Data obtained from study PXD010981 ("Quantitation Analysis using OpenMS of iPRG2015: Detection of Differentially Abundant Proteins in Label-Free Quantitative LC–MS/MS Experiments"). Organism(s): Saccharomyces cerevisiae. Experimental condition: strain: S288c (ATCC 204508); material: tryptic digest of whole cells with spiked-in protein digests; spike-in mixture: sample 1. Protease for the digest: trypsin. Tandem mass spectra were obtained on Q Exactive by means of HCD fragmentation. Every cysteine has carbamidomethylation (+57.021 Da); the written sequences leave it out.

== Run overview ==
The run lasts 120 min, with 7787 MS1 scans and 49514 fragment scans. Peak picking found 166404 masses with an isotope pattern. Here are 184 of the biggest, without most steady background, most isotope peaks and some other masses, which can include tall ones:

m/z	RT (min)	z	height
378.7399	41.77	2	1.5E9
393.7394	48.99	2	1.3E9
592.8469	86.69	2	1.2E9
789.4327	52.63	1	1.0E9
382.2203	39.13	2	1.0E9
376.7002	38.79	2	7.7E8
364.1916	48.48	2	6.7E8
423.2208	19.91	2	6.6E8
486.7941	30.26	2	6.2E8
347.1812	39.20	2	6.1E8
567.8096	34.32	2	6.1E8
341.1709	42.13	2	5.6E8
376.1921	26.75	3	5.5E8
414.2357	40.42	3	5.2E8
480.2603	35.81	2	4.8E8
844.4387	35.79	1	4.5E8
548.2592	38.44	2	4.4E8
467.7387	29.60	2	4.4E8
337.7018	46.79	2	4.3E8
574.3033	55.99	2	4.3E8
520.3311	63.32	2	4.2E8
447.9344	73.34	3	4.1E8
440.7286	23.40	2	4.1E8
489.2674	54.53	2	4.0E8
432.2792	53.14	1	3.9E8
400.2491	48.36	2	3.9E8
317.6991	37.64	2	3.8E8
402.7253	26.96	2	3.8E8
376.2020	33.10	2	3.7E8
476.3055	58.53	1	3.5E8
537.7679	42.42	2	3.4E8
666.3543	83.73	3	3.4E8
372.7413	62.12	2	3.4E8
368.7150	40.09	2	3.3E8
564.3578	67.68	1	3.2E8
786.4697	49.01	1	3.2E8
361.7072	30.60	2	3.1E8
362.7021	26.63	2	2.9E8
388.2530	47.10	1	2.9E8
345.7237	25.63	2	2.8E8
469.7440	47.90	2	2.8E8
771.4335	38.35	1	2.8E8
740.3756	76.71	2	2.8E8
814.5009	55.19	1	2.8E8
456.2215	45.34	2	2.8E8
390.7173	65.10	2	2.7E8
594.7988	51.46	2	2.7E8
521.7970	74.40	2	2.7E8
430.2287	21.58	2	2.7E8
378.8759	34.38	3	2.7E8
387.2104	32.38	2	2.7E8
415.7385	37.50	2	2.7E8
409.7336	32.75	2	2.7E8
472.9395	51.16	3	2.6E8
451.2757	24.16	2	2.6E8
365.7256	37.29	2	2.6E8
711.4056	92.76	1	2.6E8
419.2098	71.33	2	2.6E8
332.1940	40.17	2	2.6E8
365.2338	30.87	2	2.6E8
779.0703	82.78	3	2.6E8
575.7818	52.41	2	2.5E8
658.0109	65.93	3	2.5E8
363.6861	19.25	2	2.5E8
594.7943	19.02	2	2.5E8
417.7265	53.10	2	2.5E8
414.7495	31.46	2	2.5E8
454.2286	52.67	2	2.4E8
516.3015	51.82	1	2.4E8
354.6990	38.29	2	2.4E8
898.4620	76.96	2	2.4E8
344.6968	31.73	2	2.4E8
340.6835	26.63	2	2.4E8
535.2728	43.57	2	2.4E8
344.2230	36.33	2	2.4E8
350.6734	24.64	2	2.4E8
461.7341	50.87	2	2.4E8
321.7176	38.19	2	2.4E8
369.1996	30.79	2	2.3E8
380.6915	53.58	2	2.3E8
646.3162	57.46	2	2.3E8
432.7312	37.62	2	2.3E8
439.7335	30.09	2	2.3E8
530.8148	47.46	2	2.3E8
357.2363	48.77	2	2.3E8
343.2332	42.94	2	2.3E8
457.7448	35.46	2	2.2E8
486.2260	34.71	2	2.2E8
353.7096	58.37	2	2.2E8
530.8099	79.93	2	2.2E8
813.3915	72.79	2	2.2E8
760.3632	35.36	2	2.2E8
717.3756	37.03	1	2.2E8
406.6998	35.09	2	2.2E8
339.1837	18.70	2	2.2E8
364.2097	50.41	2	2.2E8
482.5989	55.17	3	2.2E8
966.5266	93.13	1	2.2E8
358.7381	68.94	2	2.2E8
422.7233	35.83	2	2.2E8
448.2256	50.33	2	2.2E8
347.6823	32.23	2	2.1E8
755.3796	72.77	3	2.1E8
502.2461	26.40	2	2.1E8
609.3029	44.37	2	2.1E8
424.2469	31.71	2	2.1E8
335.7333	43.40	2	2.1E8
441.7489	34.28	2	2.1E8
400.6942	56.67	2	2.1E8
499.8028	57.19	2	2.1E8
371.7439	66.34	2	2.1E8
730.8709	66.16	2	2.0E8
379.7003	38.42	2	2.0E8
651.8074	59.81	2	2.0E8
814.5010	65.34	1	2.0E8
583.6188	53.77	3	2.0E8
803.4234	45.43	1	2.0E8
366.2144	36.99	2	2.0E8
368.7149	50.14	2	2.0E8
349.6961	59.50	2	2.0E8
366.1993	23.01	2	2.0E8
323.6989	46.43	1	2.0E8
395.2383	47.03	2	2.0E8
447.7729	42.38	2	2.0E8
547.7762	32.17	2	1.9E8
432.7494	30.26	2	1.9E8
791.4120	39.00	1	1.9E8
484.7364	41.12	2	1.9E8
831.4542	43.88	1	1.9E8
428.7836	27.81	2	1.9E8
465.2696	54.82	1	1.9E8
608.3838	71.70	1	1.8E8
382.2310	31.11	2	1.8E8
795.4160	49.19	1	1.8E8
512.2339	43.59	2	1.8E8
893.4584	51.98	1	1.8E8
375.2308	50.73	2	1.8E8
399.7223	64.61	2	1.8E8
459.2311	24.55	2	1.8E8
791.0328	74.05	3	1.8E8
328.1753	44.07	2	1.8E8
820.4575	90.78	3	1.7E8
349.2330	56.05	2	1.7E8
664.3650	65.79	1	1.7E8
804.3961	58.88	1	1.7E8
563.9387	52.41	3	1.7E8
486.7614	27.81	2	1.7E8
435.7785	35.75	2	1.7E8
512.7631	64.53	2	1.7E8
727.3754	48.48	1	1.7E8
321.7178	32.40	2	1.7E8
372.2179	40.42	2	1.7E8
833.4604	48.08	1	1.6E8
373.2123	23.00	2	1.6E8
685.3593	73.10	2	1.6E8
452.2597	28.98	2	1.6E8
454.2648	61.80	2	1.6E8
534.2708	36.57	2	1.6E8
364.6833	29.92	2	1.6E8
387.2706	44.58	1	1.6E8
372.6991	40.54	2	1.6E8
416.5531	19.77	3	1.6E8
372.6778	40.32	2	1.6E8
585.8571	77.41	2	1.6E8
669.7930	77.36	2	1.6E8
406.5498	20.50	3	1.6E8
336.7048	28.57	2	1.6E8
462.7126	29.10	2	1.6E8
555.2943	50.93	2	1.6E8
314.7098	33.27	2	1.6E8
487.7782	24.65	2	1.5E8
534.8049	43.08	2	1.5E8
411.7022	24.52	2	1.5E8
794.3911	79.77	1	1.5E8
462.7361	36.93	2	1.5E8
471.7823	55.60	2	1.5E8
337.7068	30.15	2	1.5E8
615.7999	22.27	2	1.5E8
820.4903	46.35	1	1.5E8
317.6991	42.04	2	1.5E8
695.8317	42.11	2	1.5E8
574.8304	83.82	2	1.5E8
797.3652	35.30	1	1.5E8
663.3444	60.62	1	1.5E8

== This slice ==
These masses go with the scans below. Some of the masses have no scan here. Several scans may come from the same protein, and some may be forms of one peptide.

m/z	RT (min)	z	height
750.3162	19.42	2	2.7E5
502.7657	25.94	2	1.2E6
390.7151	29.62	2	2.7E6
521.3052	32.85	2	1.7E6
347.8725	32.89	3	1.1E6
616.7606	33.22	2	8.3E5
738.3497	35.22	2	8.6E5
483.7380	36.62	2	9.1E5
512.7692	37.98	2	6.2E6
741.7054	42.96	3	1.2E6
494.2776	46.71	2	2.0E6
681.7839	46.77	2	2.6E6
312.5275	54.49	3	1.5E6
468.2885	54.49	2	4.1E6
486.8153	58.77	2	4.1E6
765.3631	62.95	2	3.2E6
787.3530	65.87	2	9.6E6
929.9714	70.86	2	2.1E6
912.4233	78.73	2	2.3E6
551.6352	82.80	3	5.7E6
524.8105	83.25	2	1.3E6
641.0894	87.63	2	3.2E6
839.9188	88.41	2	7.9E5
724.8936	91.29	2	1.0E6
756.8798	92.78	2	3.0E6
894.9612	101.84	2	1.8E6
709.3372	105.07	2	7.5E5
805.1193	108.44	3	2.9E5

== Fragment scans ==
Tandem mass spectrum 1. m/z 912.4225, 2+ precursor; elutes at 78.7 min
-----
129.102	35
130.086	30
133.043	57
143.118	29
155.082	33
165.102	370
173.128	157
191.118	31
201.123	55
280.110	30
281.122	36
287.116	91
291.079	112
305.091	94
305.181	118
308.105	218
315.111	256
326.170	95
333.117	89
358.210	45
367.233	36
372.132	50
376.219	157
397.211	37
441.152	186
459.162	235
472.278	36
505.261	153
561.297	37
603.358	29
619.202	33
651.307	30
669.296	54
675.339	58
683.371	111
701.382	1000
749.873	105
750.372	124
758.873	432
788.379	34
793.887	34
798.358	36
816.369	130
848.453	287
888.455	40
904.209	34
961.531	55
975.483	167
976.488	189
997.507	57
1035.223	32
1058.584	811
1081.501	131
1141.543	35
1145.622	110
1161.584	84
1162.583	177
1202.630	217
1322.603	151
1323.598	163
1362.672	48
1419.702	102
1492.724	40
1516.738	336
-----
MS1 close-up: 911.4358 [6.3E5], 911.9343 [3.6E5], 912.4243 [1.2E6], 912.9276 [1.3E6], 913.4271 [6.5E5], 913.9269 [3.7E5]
Assignment: FCPGCGSPLFPVEAGTK (very strong)
Protein: NAD-capped RNA hydrolase NPY1 (NPY1, P53164)
Fragment matches:
y(3)+	305.181
y(4)+	376.219
y(5)+	505.261
y(7)+	701.382
y(8)+	848.453
y(9)+	961.531
y(10)+	1058.584
y(11)+	1145.622
y(12)+	1202.630
y(13)+	1362.672
y(14)+	1419.702
y(15)+	1516.738
y(15)++	758.873
b(2)+	308.105
y(1)-H2O+	129.102
y(1)-NH3+	130.086
y(4)-H2O+	358.210
y(7)-H2O+	683.371
y(15)-H2O++	749.873
y(15)-NH3++	750.372
a(2)+	280.110
internal-PG	155.082
internal-CGS	305.091
internal-CPG	315.111
internal-PVE	326.170
internal-PGCG	372.132
internal-PVEA	397.211
internal-PGCGS	459.162
imm(C(cam))	133.043

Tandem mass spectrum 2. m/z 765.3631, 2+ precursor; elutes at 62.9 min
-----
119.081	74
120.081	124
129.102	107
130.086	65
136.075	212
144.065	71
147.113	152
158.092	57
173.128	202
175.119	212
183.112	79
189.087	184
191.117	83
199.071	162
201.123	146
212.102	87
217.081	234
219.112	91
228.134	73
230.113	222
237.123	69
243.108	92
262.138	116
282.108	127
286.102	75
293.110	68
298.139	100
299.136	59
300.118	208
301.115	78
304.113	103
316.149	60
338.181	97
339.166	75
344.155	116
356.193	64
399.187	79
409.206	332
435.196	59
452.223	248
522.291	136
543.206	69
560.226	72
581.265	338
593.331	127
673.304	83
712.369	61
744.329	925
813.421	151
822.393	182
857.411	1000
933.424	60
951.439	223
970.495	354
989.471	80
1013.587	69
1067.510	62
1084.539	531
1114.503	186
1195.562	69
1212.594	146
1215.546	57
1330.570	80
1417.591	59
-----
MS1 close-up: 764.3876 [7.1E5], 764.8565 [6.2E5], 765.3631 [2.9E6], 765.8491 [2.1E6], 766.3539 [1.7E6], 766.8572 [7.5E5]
Assignment: DTTQNLLYENYR (very strong)
Protein: Seventh homolog of septin 1 (SHS1, Q07657)
Fragment matches:
y(1)+	175.119
y(2)+	338.181
y(3)+	452.223
y(4)+	581.265
y(5)+	744.329
y(6)+	857.411
y(7)+	970.495
y(8)+	1084.539
y(9)+	1212.594
b(2)+	217.081
b(5)+	560.226
y(1)-NH3+	158.092
y(3)-NH3+	435.196
y(8)-NH3+	1067.510
y(9)-NH3+	1195.562
b(2)-H2O+	199.071
b(3)-H2O+	300.118
b(5)-NH3+	543.206
a(2)+	189.087
internal-TQ-H2O	212.102
internal-NL	228.134
internal-TQ	230.113
internal-QN	243.108
internal-YE	293.110
internal-TQN	344.155
internal-QNL	356.193
imm(Y)	136.075
Apparently also in the isolation window: LSDTYENDAIFDK (2+), giving y(1)+ 147.113, b(2)+ 201.123, y(2)+ 262.138, b(3)+ 316.149, y(3)+ 409.206, y(4)+ 522.291, y(5)+ 593.331, y(7)+ 822.393, y(8)+ 951.439, y(9)+ 1114.503, y(10)+ 1215.546, y(11)+ 1330.570

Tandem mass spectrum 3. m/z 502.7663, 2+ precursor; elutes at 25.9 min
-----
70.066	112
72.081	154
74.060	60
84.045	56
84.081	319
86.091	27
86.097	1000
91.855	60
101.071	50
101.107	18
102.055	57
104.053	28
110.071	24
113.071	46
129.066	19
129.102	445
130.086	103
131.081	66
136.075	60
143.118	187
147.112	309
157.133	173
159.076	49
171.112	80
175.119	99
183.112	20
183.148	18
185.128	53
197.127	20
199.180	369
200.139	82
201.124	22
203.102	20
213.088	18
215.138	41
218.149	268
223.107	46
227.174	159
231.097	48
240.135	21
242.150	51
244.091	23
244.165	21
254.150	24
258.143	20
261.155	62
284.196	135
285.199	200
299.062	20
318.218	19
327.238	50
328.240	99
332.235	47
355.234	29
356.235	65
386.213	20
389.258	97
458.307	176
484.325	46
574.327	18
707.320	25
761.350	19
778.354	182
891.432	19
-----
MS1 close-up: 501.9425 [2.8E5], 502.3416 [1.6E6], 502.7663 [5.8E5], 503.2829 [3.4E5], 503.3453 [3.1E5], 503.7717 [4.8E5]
Assignment: LLASTEENK (very strong)
Protein: Protein MLP2 (MLP2, P40457)
Fragment matches:
y(1)+	147.112
y(2)+	261.155
y(6)+	707.320
y(7)+	778.354
y(8)+	891.432
b(2)+	227.174
y(1)-H2O+	129.102
y(1)-NH3+	130.086
a(2)+	199.180
imm(T)	74.060
imm(E-H2O)	84.045
imm(K-NH3)	84.081
imm(L/I)	86.097
imm(K)	101.107
imm(E)	102.055

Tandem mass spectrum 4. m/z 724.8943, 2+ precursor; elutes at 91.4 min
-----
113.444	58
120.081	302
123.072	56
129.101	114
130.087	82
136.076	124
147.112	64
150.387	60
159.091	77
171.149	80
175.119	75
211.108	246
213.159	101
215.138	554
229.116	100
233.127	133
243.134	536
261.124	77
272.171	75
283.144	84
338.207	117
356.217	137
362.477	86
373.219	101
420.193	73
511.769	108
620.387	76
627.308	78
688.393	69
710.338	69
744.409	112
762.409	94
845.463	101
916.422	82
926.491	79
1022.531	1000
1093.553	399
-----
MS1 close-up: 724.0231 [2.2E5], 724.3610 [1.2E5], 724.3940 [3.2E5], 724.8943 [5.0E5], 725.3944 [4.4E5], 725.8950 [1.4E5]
Assignment: EIIAPYFLETPR (very strong)
Protein: Phosphatidylinositol 4-kinase STT4 (STT4, P37297)
Fragment matches:
y(1)+	175.119
y(2)+	272.171
y(3)+	373.219
y(6)+	762.409
y(8)+	1022.531
y(8)++	511.769
y(9)+	1093.553
b(2)+	243.134
b(3)+	356.217
y(6)-H2O+	744.409
b(3)-H2O+	338.207
a(2)+	215.138
internal-PY-CO	233.127
internal-PY	261.124
imm(F)	120.081
imm(Y)	136.076

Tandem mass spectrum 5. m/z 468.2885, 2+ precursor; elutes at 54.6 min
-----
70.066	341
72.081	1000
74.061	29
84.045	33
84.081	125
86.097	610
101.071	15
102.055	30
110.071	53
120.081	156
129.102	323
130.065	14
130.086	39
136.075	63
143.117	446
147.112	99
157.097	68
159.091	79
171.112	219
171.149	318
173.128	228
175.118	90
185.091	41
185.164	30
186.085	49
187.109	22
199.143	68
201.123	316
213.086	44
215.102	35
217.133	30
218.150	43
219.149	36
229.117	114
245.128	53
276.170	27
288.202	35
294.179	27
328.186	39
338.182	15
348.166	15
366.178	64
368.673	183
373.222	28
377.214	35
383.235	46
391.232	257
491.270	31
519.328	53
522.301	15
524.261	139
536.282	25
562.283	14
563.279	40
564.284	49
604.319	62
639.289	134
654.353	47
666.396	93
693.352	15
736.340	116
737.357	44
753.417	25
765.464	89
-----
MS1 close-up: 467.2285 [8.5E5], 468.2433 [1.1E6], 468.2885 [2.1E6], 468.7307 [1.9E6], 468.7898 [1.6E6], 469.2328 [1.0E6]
Assignment: AVVFKPFK (very strong)
Protein: DNA-directed RNA polymerase II subunit RPB7 (RPB7, P34087)
Fragment matches:
y(1)+	147.112
y(2)+	294.179
y(3)+	391.232
y(4)+	519.328
y(5)+	666.396
y(6)+	765.464
y(6)++	383.235
b(2)+	171.112
y(1)-H2O+	129.102
y(1)-NH3+	130.086
y(2)-H2O+	276.170
y(3)-H2O+	373.222
a(2)+	143.117
internal-VV-CO	171.149
internal-VV	199.143
internal-PF-CO	217.133
internal-PF	245.128
imm(P)	70.066
imm(V)	72.081
imm(K-NH3)	84.081
imm(F)	120.081

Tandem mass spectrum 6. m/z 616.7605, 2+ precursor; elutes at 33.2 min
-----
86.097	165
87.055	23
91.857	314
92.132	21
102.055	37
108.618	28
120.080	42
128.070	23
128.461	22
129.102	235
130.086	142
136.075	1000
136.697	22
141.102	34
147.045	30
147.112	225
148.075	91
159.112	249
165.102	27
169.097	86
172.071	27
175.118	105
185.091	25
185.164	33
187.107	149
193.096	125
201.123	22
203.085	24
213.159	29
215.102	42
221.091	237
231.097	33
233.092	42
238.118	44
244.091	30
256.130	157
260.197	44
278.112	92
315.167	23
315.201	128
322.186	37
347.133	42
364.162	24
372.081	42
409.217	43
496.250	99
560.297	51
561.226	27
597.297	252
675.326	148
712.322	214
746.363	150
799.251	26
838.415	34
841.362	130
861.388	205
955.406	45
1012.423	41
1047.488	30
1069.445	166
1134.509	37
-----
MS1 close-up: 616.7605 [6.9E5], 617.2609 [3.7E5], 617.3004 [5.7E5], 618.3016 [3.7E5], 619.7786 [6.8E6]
Assignment: YGGNEDTSSFR (very strong)
Protein: ATPase histone chaperone YTA7 (YTA7, P40340)
Fragment matches:
y(1)+	175.118
y(2)+	322.186
y(3)+	409.217
y(4)+	496.250
y(5)+	597.297
y(6)+	712.322
y(7)+	841.362
y(8)+	955.406
y(9)+	1012.423
y(10)+	1069.445
b(2)+	221.091
b(3)+	278.112
a(2)+	193.096
internal-GN	172.071
internal-NE	244.091
imm(N)	87.055
imm(E)	102.055
imm(F)	120.080
imm(Y)	136.075

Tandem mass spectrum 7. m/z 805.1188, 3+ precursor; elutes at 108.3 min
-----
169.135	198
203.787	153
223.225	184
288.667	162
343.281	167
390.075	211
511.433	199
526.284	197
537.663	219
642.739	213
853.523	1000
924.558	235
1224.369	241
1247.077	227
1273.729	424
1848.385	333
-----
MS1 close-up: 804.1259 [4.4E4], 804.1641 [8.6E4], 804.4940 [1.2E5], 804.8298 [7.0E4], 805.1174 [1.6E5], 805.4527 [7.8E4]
Assignment: VAPVSEIVNMVPSHVPQILINR at M+1 (weak)
Protein: NAD-dependent protein deacetylase HST1 (HST1, P53685), if the peptide is right
Fragment matches:
y(7)+	853.523
y(11)+	1273.729
internal-PVSEI	526.284

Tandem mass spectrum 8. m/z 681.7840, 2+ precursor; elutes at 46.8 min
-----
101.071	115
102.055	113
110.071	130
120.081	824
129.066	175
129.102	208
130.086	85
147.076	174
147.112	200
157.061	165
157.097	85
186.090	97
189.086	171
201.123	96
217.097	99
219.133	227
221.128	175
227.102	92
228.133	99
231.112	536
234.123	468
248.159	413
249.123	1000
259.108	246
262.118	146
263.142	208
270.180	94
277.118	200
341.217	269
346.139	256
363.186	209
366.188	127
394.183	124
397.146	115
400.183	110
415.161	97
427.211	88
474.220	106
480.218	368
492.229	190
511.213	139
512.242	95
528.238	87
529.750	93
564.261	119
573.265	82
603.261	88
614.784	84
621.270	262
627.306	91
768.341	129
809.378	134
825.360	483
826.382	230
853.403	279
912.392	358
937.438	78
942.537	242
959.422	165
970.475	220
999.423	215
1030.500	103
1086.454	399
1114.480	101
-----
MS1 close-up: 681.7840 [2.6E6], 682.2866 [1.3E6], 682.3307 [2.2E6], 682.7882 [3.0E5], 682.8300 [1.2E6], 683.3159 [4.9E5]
Assignment: EFSSSGFEEDTK (very strong)
Protein: Nonsense-mediated mRNA decay protein 5 (NMD5, P46970)
Fragment matches:
y(1)+	147.112
y(2)+	248.159
y(3)+	363.186
y(4)+	492.229
y(5)+	621.270
y(6)+	768.341
y(7)+	825.360
y(8)+	912.392
y(9)+	999.423
y(10)+	1086.454
b(2)+	277.118
y(1)-H2O+	129.102
y(1)-NH3+	130.086
y(4)-H2O+	474.220
y(5)-H2O+	603.261
b(2)-H2O+	259.108
b(3)-H2O+	346.139
a(1)+	102.055
a(2)+	249.123
imm(F)	120.081

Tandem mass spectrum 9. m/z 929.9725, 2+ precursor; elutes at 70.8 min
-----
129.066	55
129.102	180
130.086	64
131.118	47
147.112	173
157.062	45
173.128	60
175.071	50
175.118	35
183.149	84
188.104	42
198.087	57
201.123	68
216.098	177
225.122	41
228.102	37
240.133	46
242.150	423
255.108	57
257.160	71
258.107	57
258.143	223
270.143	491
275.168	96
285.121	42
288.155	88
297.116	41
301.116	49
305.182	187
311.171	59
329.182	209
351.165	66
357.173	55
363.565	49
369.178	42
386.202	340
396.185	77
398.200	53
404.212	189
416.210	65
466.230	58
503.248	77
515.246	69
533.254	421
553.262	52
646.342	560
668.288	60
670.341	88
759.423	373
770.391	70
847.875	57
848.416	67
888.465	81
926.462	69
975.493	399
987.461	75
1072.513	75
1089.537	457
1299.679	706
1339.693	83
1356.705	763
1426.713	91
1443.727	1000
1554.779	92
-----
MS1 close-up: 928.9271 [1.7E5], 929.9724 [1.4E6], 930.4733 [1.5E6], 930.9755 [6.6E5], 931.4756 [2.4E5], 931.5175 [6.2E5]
Assignment: SSLQSGPLNSELLEEQK (very strong)
Protein: Cell division control protein 31 (CDC31, P06704)
Fragment matches:
y(1)+	147.112
y(2)+	275.168
y(3)+	404.212
y(4)+	533.254
y(5)+	646.342
y(6)+	759.423
y(7)+	888.465
y(8)+	975.493
y(9)+	1089.537
y(11)+	1299.679
y(12)+	1356.705
y(13)+	1443.727
b(2)+	175.071
b(3)+	288.155
b(4)+	416.210
b(5)+	503.248
b(8)+	770.391
y(1)-H2O+	129.102
y(1)-NH3+	130.086
y(2)-H2O+	257.160
y(2)-NH3+	258.143
y(3)-H2O+	386.202
y(4)-H2O+	515.246
y(9)-NH3+	1072.513
y(12)-NH3++	670.341
y(13)-NH3+	1426.713
y(14)-NH3+	1554.779
b(2)-H2O+	157.062
b(3)-H2O+	270.143
b(4)-H2O+	398.200
internal-SL-CO	173.128
internal-QS-CO	188.104
internal-QS-H2O	198.087
internal-SL	201.123
internal-QS	216.098
internal-LQ	242.150
internal-EQ	258.107
internal-SLQ-H2O	311.171
internal-SLQ	329.182

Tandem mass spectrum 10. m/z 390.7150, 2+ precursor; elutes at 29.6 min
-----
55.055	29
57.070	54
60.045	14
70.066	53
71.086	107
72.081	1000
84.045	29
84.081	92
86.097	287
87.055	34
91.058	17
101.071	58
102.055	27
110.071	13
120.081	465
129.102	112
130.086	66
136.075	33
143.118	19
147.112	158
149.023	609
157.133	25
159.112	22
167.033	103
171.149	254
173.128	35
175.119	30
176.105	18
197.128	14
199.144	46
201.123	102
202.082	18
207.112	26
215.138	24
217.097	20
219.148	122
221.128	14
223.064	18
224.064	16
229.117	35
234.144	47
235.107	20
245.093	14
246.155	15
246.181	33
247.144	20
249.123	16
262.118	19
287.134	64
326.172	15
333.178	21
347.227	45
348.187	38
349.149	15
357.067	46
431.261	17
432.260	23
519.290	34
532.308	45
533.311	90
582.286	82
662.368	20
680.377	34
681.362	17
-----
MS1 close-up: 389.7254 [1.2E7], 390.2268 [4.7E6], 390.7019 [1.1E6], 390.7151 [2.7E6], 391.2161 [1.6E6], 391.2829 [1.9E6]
Assignment: VVSFNSK (strong)
Protein: Seventh homolog of septin 1 (SHS1, Q07657)
Fragment matches:
y(1)+	147.112
y(2)+	234.144
y(3)+	348.187
y(5)+	582.286
b(2)+	199.144
y(1)-H2O+	129.102
y(1)-NH3+	130.086
a(2)+	171.149
internal-NS	202.082
internal-SF-CO	207.112
internal-SF-H2O	217.097
internal-SF	235.107
internal-FN	262.118
internal-SFN	349.149
imm(S)	60.045
imm(V)	72.081
imm(K-NH3)	84.081
imm(N)	87.055
imm(F)	120.081

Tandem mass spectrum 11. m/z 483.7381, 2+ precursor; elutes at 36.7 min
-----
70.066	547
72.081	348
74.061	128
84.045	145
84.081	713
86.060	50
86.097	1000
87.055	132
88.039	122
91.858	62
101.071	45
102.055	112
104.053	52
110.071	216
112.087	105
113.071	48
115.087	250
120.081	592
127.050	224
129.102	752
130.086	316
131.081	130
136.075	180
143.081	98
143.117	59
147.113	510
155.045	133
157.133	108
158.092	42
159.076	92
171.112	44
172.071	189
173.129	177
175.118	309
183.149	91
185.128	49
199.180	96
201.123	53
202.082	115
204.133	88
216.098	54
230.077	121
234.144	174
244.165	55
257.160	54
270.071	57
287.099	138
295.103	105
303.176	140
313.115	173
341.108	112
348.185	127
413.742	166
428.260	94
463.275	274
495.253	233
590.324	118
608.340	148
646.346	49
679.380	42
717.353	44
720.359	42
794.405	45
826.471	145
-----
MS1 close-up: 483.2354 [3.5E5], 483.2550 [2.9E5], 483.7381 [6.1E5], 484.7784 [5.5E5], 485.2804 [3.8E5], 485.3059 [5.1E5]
Assignment: GNDAIFNSK at M+1 (very strong)
Protein: Phosphatidylinositol 4-kinase STT4 (STT4, P37297)
Fragment matches:
y(1)+	147.113
y(2)+	234.144
y(3)+	348.185
y(4)+	495.253
y(5)+	608.340
y(6)+	679.380
y(7)+	794.405
b(2)+	172.071
b(3)+	287.099
y(1)-H2O+	129.102
y(1)-NH3+	130.086
y(5)-H2O+	590.324
b(2)-NH3+	155.045
b(3)-NH3+	270.071
b(4)-NH3+	341.108
imm(K-NH3)	84.081
imm(L/I)	86.097
imm(N)	87.055
imm(D)	88.039
imm(F)	120.081

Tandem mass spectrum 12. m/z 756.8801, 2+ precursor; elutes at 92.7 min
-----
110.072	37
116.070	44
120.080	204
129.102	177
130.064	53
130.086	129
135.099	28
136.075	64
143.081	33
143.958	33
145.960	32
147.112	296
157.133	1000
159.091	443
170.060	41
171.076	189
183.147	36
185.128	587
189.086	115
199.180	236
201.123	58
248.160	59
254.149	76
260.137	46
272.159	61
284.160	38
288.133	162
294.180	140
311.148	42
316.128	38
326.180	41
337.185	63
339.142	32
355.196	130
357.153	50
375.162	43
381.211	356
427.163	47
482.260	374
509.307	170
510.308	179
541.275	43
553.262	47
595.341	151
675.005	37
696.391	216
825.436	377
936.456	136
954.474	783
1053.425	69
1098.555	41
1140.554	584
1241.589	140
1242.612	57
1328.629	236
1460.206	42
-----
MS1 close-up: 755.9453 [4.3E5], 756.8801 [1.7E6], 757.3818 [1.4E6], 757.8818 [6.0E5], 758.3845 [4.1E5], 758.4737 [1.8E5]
Assignment: ALSTWEETLTSFK (very strong)
Protein: Heat shock protein 70 homolog LHS1 (LHS1, P36016)
Fragment matches:
y(1)+	147.112
y(2)+	294.180
y(3)+	381.211
y(4)+	482.260
y(5)+	595.341
y(6)+	696.391
y(7)+	825.436
y(8)+	954.474
y(9)+	1140.554
y(10)+	1241.589
y(11)+	1328.629
b(2)+	185.128
b(3)+	272.159
y(1)-H2O+	129.102
y(1)-NH3+	130.086
y(8)-H2O+	936.456
b(3)-H2O+	254.149
b(4)-H2O+	355.196
b(5)-H2O+	541.275
a(2)+	157.133
internal-ST-H2O	171.076
internal-ST	189.086
internal-LS	201.123
internal-TW-CO	260.137
internal-TW	288.133
internal-WE	316.128
internal-STW-H2O	357.153
internal-STW	375.162
imm(F)	120.080
imm(W)	159.091

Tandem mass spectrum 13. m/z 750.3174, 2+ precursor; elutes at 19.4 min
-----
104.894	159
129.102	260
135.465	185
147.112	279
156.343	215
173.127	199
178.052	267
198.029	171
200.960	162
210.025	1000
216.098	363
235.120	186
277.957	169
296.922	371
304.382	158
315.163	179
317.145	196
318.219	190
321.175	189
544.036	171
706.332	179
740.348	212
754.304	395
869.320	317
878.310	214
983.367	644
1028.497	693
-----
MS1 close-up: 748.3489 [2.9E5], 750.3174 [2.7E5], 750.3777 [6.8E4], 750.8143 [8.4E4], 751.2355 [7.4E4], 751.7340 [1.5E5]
Assignment: LSTNTNDSCADSSK (strong)
Protein: Morphogenesis-related protein MSB1 (MSB1, P21339)
Fragment matches:
y(1)+	147.112
y(3)+	321.175
y(7)+	754.304
y(8)+	869.320
y(9)+	983.367
y(1)-H2O+	129.102
a(2)+	173.127
internal-TNT	317.145

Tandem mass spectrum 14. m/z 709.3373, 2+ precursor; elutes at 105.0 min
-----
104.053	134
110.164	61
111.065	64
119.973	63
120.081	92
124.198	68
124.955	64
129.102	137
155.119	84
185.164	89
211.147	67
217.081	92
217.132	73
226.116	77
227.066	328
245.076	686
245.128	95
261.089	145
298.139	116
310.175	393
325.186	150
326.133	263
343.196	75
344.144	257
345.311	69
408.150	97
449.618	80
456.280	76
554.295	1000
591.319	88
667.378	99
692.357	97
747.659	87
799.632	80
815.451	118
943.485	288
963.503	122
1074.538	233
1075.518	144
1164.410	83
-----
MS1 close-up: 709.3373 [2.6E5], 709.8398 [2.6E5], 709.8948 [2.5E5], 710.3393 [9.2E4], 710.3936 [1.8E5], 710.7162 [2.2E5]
Assignment: EDVMEFLPFYK (very strong)
Protein: Protein-lysine N-methyltransferase EFM1 (EFM1, P38732)
Fragment matches:
y(2)+	310.175
y(4)+	554.295
y(5)+	667.378
y(7)+	943.485
y(8)+	1074.538
b(2)+	245.076
b(3)+	344.144
y(1)-H2O+	129.102
b(2)-H2O+	227.066
b(3)-H2O+	326.133
a(2)+	217.081
internal-PF-CO	217.132
internal-PF	245.128
internal-ME	261.089
imm(M)	104.053
imm(F)	120.081

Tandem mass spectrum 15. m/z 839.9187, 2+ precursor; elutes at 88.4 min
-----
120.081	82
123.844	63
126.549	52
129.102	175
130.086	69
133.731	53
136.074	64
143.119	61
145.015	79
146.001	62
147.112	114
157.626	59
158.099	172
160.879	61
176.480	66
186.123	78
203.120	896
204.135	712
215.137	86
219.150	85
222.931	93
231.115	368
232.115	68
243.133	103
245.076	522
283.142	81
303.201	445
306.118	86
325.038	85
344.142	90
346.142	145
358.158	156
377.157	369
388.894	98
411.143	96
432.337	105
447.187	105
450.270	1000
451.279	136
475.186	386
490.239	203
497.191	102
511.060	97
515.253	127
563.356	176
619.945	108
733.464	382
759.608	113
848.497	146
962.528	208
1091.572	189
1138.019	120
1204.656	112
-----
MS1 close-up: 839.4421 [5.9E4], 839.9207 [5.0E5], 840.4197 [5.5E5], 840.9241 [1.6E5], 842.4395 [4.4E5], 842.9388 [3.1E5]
Assignment: KKIEEDQDQDFVGK (weak)
Protein: ABC1 family protein YPL109C, mitochondrial (YPL109C, Q02981), if the peptide is right
Fragment matches:
y(1)+	147.112
y(2)+	204.135
y(3)+	303.201
y(4)+	450.270
y(1)-H2O+	129.102
y(1)-NH3+	130.086
y(2)-H2O+	186.123
imm(F)	120.081

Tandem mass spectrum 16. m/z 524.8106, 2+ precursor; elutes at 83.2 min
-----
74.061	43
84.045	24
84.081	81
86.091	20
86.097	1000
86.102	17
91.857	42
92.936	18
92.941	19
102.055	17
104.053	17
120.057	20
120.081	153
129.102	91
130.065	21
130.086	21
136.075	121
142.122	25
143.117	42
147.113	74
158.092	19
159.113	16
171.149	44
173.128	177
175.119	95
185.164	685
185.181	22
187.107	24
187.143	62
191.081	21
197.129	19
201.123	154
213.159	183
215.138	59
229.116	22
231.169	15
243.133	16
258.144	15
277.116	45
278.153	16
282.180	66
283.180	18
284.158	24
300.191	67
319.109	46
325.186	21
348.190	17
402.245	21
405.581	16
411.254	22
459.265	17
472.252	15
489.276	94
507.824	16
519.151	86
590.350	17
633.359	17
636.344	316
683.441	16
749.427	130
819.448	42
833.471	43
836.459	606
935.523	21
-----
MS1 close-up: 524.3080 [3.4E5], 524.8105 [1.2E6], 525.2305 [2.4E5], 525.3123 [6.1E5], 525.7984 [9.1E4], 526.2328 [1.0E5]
Assignment: LVSLFSNLR (very strong)
Protein: Protein MLP2 (MLP2, P40457)
Fragment matches:
y(1)+	175.119
y(3)+	402.245
y(4)+	489.276
y(5)+	636.344
y(6)+	749.427
y(7)+	836.459
y(8)+	935.523
b(2)+	213.159
b(3)+	300.191
y(1)-NH3+	158.092
y(4)-NH3+	472.252
y(8)-H2O++	459.265
b(3)-H2O+	282.180
a(2)+	185.164
internal-VS-CO	159.113
internal-SL-CO	173.128
internal-VS	187.107
internal-SL	201.123
internal-SLF	348.190
imm(L/I)	86.097
imm(F)	120.081

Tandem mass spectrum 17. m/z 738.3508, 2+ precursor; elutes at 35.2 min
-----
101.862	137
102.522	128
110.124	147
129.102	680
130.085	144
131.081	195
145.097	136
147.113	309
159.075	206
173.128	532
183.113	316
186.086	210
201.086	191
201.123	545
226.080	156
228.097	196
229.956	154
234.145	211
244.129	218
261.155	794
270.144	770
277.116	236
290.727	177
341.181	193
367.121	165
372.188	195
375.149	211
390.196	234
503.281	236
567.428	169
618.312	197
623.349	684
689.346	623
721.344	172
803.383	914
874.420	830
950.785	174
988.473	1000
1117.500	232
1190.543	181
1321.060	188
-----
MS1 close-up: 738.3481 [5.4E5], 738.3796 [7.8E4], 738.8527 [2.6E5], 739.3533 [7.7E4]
Assignment: LSSAENANADLENK (very strong)
Protein: Protein MLP2 (MLP2, P40457)
Fragment matches:
y(1)+	147.113
y(2)+	261.155
y(3)+	390.196
y(4)+	503.281
y(5)+	618.312
y(6)+	689.346
y(7)+	803.383
y(8)+	874.420
y(9)+	988.473
y(10)+	1117.500
b(2)+	201.123
y(1)-H2O+	129.102
y(1)-NH3+	130.085
y(2)-NH3+	244.129
y(3)-H2O+	372.188
b(2)-H2O+	183.113
b(3)-H2O+	270.144
b(4)-H2O+	341.181
a(2)+	173.128
internal-SA-CO	131.081
internal-SA	159.075
internal-NA	186.086
internal-AE	201.086
internal-SSAE	375.149

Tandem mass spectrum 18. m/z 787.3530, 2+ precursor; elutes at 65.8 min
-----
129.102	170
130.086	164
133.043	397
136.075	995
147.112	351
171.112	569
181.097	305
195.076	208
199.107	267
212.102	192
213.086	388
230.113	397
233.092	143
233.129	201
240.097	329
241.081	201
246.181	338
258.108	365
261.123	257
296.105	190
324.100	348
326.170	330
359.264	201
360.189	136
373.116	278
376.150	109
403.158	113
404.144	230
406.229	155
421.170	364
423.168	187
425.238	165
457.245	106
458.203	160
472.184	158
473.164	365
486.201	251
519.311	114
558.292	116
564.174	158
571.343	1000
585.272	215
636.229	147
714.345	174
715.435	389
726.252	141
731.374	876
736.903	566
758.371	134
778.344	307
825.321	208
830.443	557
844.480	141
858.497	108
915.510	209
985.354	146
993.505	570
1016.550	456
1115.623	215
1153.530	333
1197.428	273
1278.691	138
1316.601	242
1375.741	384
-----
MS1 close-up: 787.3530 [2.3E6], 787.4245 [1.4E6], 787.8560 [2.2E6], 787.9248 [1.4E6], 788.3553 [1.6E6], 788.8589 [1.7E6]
Assignment: QEYCYVCPDIVK (very strong)
Protein: Actin-related protein 3 (ARP3, P47117)
Fragment matches:
y(1)+	147.112
y(2)+	246.181
y(3)+	359.264
y(5)+	571.343
y(6)+	731.374
y(7)+	830.443
y(8)+	993.505
y(9)+	1153.530
y(10)+	1316.601
b(2)+	258.108
b(3)+	421.170
y(1)-H2O+	129.102
y(1)-NH3+	130.086
y(6)-NH3+	714.345
b(2)-H2O+	240.097
b(2)-NH3+	241.081
b(3)-H2O+	403.158
b(3)-NH3+	404.144
b(4)-NH3+	564.174
b(5)-H2O+	726.252
b(6)-H2O+	825.321
b(7)-H2O+	985.354
b(9)-H2O+	1197.428
a(2)+	230.113
prec-H2O++	778.344
internal-PD	213.086
internal-YC-CO	296.105
internal-YC	324.100
internal-PDI	326.170
internal-CPD	373.116
internal-CYV	423.168
internal-PDIV	425.238
internal-VCPD	472.184
internal-CPDI	486.201
imm(C(cam))	133.043
imm(Y)	136.075

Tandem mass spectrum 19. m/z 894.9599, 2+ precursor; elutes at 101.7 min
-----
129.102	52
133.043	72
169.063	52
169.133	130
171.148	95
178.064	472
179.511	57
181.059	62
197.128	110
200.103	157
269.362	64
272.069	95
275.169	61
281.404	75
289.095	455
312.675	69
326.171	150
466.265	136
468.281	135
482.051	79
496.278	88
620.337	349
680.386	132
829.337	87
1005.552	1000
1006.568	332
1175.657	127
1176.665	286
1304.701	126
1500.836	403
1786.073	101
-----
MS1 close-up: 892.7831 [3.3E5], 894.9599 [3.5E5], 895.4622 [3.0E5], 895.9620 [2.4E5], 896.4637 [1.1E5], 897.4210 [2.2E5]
Assignment: CQPVEGLPLDTLFTAK (strong)
Protein: Diacylglycerol pyrophosphate phosphatase 1 (DPP1, Q05521)
Fragment matches:
y(4)+	466.265
y(6)+	680.386
y(9)+	1005.552
y(11)+	1175.657
y(12)+	1304.701
y(14)+	1500.836
b(2)+	289.095
y(1)-H2O+	129.102
b(2)-NH3+	272.069
a(1)+	133.043
internal-PV-CO	169.133
internal-PV	197.128
internal-PVE	326.171

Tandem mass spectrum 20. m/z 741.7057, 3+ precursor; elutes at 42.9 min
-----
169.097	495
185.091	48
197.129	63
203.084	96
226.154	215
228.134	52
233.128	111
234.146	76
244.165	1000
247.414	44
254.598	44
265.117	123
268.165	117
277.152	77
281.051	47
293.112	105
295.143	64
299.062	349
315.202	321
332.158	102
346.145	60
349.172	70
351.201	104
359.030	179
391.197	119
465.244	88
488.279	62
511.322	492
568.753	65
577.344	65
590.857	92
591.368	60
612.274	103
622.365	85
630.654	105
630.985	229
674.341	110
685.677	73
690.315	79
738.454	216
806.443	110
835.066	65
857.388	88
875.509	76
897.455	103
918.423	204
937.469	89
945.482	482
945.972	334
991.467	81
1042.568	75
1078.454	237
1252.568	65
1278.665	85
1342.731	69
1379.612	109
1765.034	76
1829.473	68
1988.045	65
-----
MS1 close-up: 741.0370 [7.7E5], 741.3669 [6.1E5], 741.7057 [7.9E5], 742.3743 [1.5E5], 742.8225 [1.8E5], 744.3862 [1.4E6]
Assignment: unassigned

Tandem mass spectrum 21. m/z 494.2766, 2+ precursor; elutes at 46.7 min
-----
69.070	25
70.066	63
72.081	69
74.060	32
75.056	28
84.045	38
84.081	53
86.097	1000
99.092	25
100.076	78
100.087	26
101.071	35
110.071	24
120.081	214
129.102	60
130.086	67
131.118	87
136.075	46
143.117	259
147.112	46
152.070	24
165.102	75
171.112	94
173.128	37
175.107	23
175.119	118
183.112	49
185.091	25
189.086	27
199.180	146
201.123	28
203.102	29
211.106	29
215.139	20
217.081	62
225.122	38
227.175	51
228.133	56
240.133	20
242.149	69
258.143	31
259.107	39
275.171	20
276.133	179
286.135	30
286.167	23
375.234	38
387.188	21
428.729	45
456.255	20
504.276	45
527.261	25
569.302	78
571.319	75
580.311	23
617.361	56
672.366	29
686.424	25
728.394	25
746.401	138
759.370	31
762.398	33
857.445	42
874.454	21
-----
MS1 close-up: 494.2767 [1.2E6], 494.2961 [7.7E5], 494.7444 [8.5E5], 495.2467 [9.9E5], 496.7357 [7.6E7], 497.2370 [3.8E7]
Assignment: IQEIESIR (very strong)
Protein: Protein MLP2 (MLP2, P40457)
Fragment matches:
y(1)+	175.119
y(3)+	375.234
y(4)+	504.276
y(5)+	617.361
y(6)+	746.401
y(7)+	874.454
b(2)+	242.149
y(6)-H2O+	728.394
y(7)-H2O++	428.729
b(2)-NH3+	225.122
imm(E-H2O)	84.045
imm(L/I)	86.097
imm(Q)	101.071

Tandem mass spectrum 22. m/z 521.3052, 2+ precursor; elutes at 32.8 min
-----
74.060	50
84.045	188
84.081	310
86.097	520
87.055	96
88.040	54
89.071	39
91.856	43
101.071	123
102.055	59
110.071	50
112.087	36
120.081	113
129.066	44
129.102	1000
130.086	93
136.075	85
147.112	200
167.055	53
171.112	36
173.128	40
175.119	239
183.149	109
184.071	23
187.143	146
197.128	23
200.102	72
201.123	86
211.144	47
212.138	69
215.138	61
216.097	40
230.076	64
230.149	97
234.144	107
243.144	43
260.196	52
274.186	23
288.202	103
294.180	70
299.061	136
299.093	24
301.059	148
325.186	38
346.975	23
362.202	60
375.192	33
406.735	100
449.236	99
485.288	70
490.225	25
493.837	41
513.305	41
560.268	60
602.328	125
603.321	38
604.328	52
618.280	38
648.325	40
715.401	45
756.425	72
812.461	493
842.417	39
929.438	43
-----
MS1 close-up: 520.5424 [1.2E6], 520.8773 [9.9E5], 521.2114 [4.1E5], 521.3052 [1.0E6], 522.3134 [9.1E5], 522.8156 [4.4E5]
Assignment: TKPLNVVDR (very strong)
Protein: Heat shock protein 70 homolog LHS1 (LHS1, P36016)
Fragment matches:
y(1)+	175.119
y(5)+	602.328
y(6)+	715.401
y(7)+	812.461
y(7)++	406.735
b(2)+	230.149
b(2)-H2O+	212.138
a(1)+	74.060
internal-PLN	325.186
imm(K-NH3)	84.081
imm(L/I)	86.097
imm(N)	87.055
imm(D)	88.040
imm(R-NH3)	112.087

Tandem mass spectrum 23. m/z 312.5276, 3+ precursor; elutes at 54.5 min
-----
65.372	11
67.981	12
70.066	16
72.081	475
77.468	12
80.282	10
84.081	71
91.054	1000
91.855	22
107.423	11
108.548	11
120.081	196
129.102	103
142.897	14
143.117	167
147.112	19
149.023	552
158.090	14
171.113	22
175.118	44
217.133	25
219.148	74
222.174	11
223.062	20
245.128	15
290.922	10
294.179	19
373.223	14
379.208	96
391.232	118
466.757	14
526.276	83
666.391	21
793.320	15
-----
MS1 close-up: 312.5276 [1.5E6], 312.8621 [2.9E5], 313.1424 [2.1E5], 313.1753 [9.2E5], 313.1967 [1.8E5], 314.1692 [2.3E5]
Same neutral mass as scan 5, in a different charge state and at about the same time. The peaks in common include that scan's b(2)+, y(1)+, y(2)+, y(3)+ and y(5)+.
Assignment: AVVFKPFK (very strong)
Protein: DNA-directed RNA polymerase II subunit RPB7 (RPB7, P34087)
Fragment matches:
y(1)+	147.112
y(2)+	294.179
y(3)+	391.232
y(5)+	666.391
b(2)+	171.113
y(1)-H2O+	129.102
y(3)-H2O+	373.223
a(2)+	143.117
imm(P)	70.066
imm(V)	72.081
imm(K-NH3)	84.081
imm(F)	120.081

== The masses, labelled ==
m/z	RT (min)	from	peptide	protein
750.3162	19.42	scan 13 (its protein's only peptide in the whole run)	LSTNTNDSCADSSK	MSB1 (rests on one peptide)
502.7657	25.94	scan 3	LLASTEENK	MLP2
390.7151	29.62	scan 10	VVSFNSK	SHS1
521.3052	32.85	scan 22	TKPLNVVDR	LHS1
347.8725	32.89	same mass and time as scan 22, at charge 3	TKPLNVVDR	LHS1
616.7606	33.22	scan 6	YGGNEDTSSFR	YTA7
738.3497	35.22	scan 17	LSSAENANADLENK	MLP2
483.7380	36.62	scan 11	GNDAIFNSK at M+1	STT4
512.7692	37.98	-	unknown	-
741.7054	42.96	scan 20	unknown	-
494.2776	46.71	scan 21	IQEIESIR	MLP2
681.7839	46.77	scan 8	EFSSSGFEEDTK	NMD5
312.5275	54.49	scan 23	AVVFKPFK	RPB7
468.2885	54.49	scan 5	AVVFKPFK	RPB7
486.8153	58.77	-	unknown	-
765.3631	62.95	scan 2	DTTQNLLYENYR	SHS1
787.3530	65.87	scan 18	QEYCYVCPDIVK	ARP3
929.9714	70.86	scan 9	SSLQSGPLNSELLEEQK	CDC31
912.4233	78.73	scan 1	FCPGCGSPLFPVEAGTK	NPY1
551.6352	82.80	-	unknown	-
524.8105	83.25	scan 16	LVSLFSNLR	MLP2
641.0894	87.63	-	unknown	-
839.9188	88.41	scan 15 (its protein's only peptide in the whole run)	KKIEEDQDQDFVGK (uncertain)	YPL109C, if the peptide is right (rests on one peptide)
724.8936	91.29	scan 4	EIIAPYFLETPR	STT4
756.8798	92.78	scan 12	ALSTWEETLTSFK	LHS1
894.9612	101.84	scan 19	CQPVEGLPLDTLFTAK	DPP1
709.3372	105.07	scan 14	EDVMEFLPFYK	EFM1
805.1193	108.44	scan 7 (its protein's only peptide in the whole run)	VAPVSEIVNMVPSHVPQILINR at M+1 (uncertain)	HST1, if the peptide is right (rests on one peptide)

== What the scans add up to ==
- Scans 2 and 10: 2 peptides of Seventh homolog of septin 1 (SHS1, Q07657). These scans cover residues 76-82 and 322-333 of its 551 residues.
- Scans 3, 16, 17 and 21: 4 peptides of Protein MLP2 (MLP2, P40457). These scans cover residues 592-600, 798-805, 1100-1108 and 1272-1285 of its 1679 residues.
- Scans 4 and 11: 2 peptides of Phosphatidylinositol 4-kinase STT4 (STT4, P37297). These scans cover residues 90-101 and 844-852 of its 1900 residues.
- Scans 12 and 22: 2 peptides of Heat shock protein 70 homolog LHS1 (LHS1, P36016). These scans cover residues 439-447 and 746-758 of its 881 residues.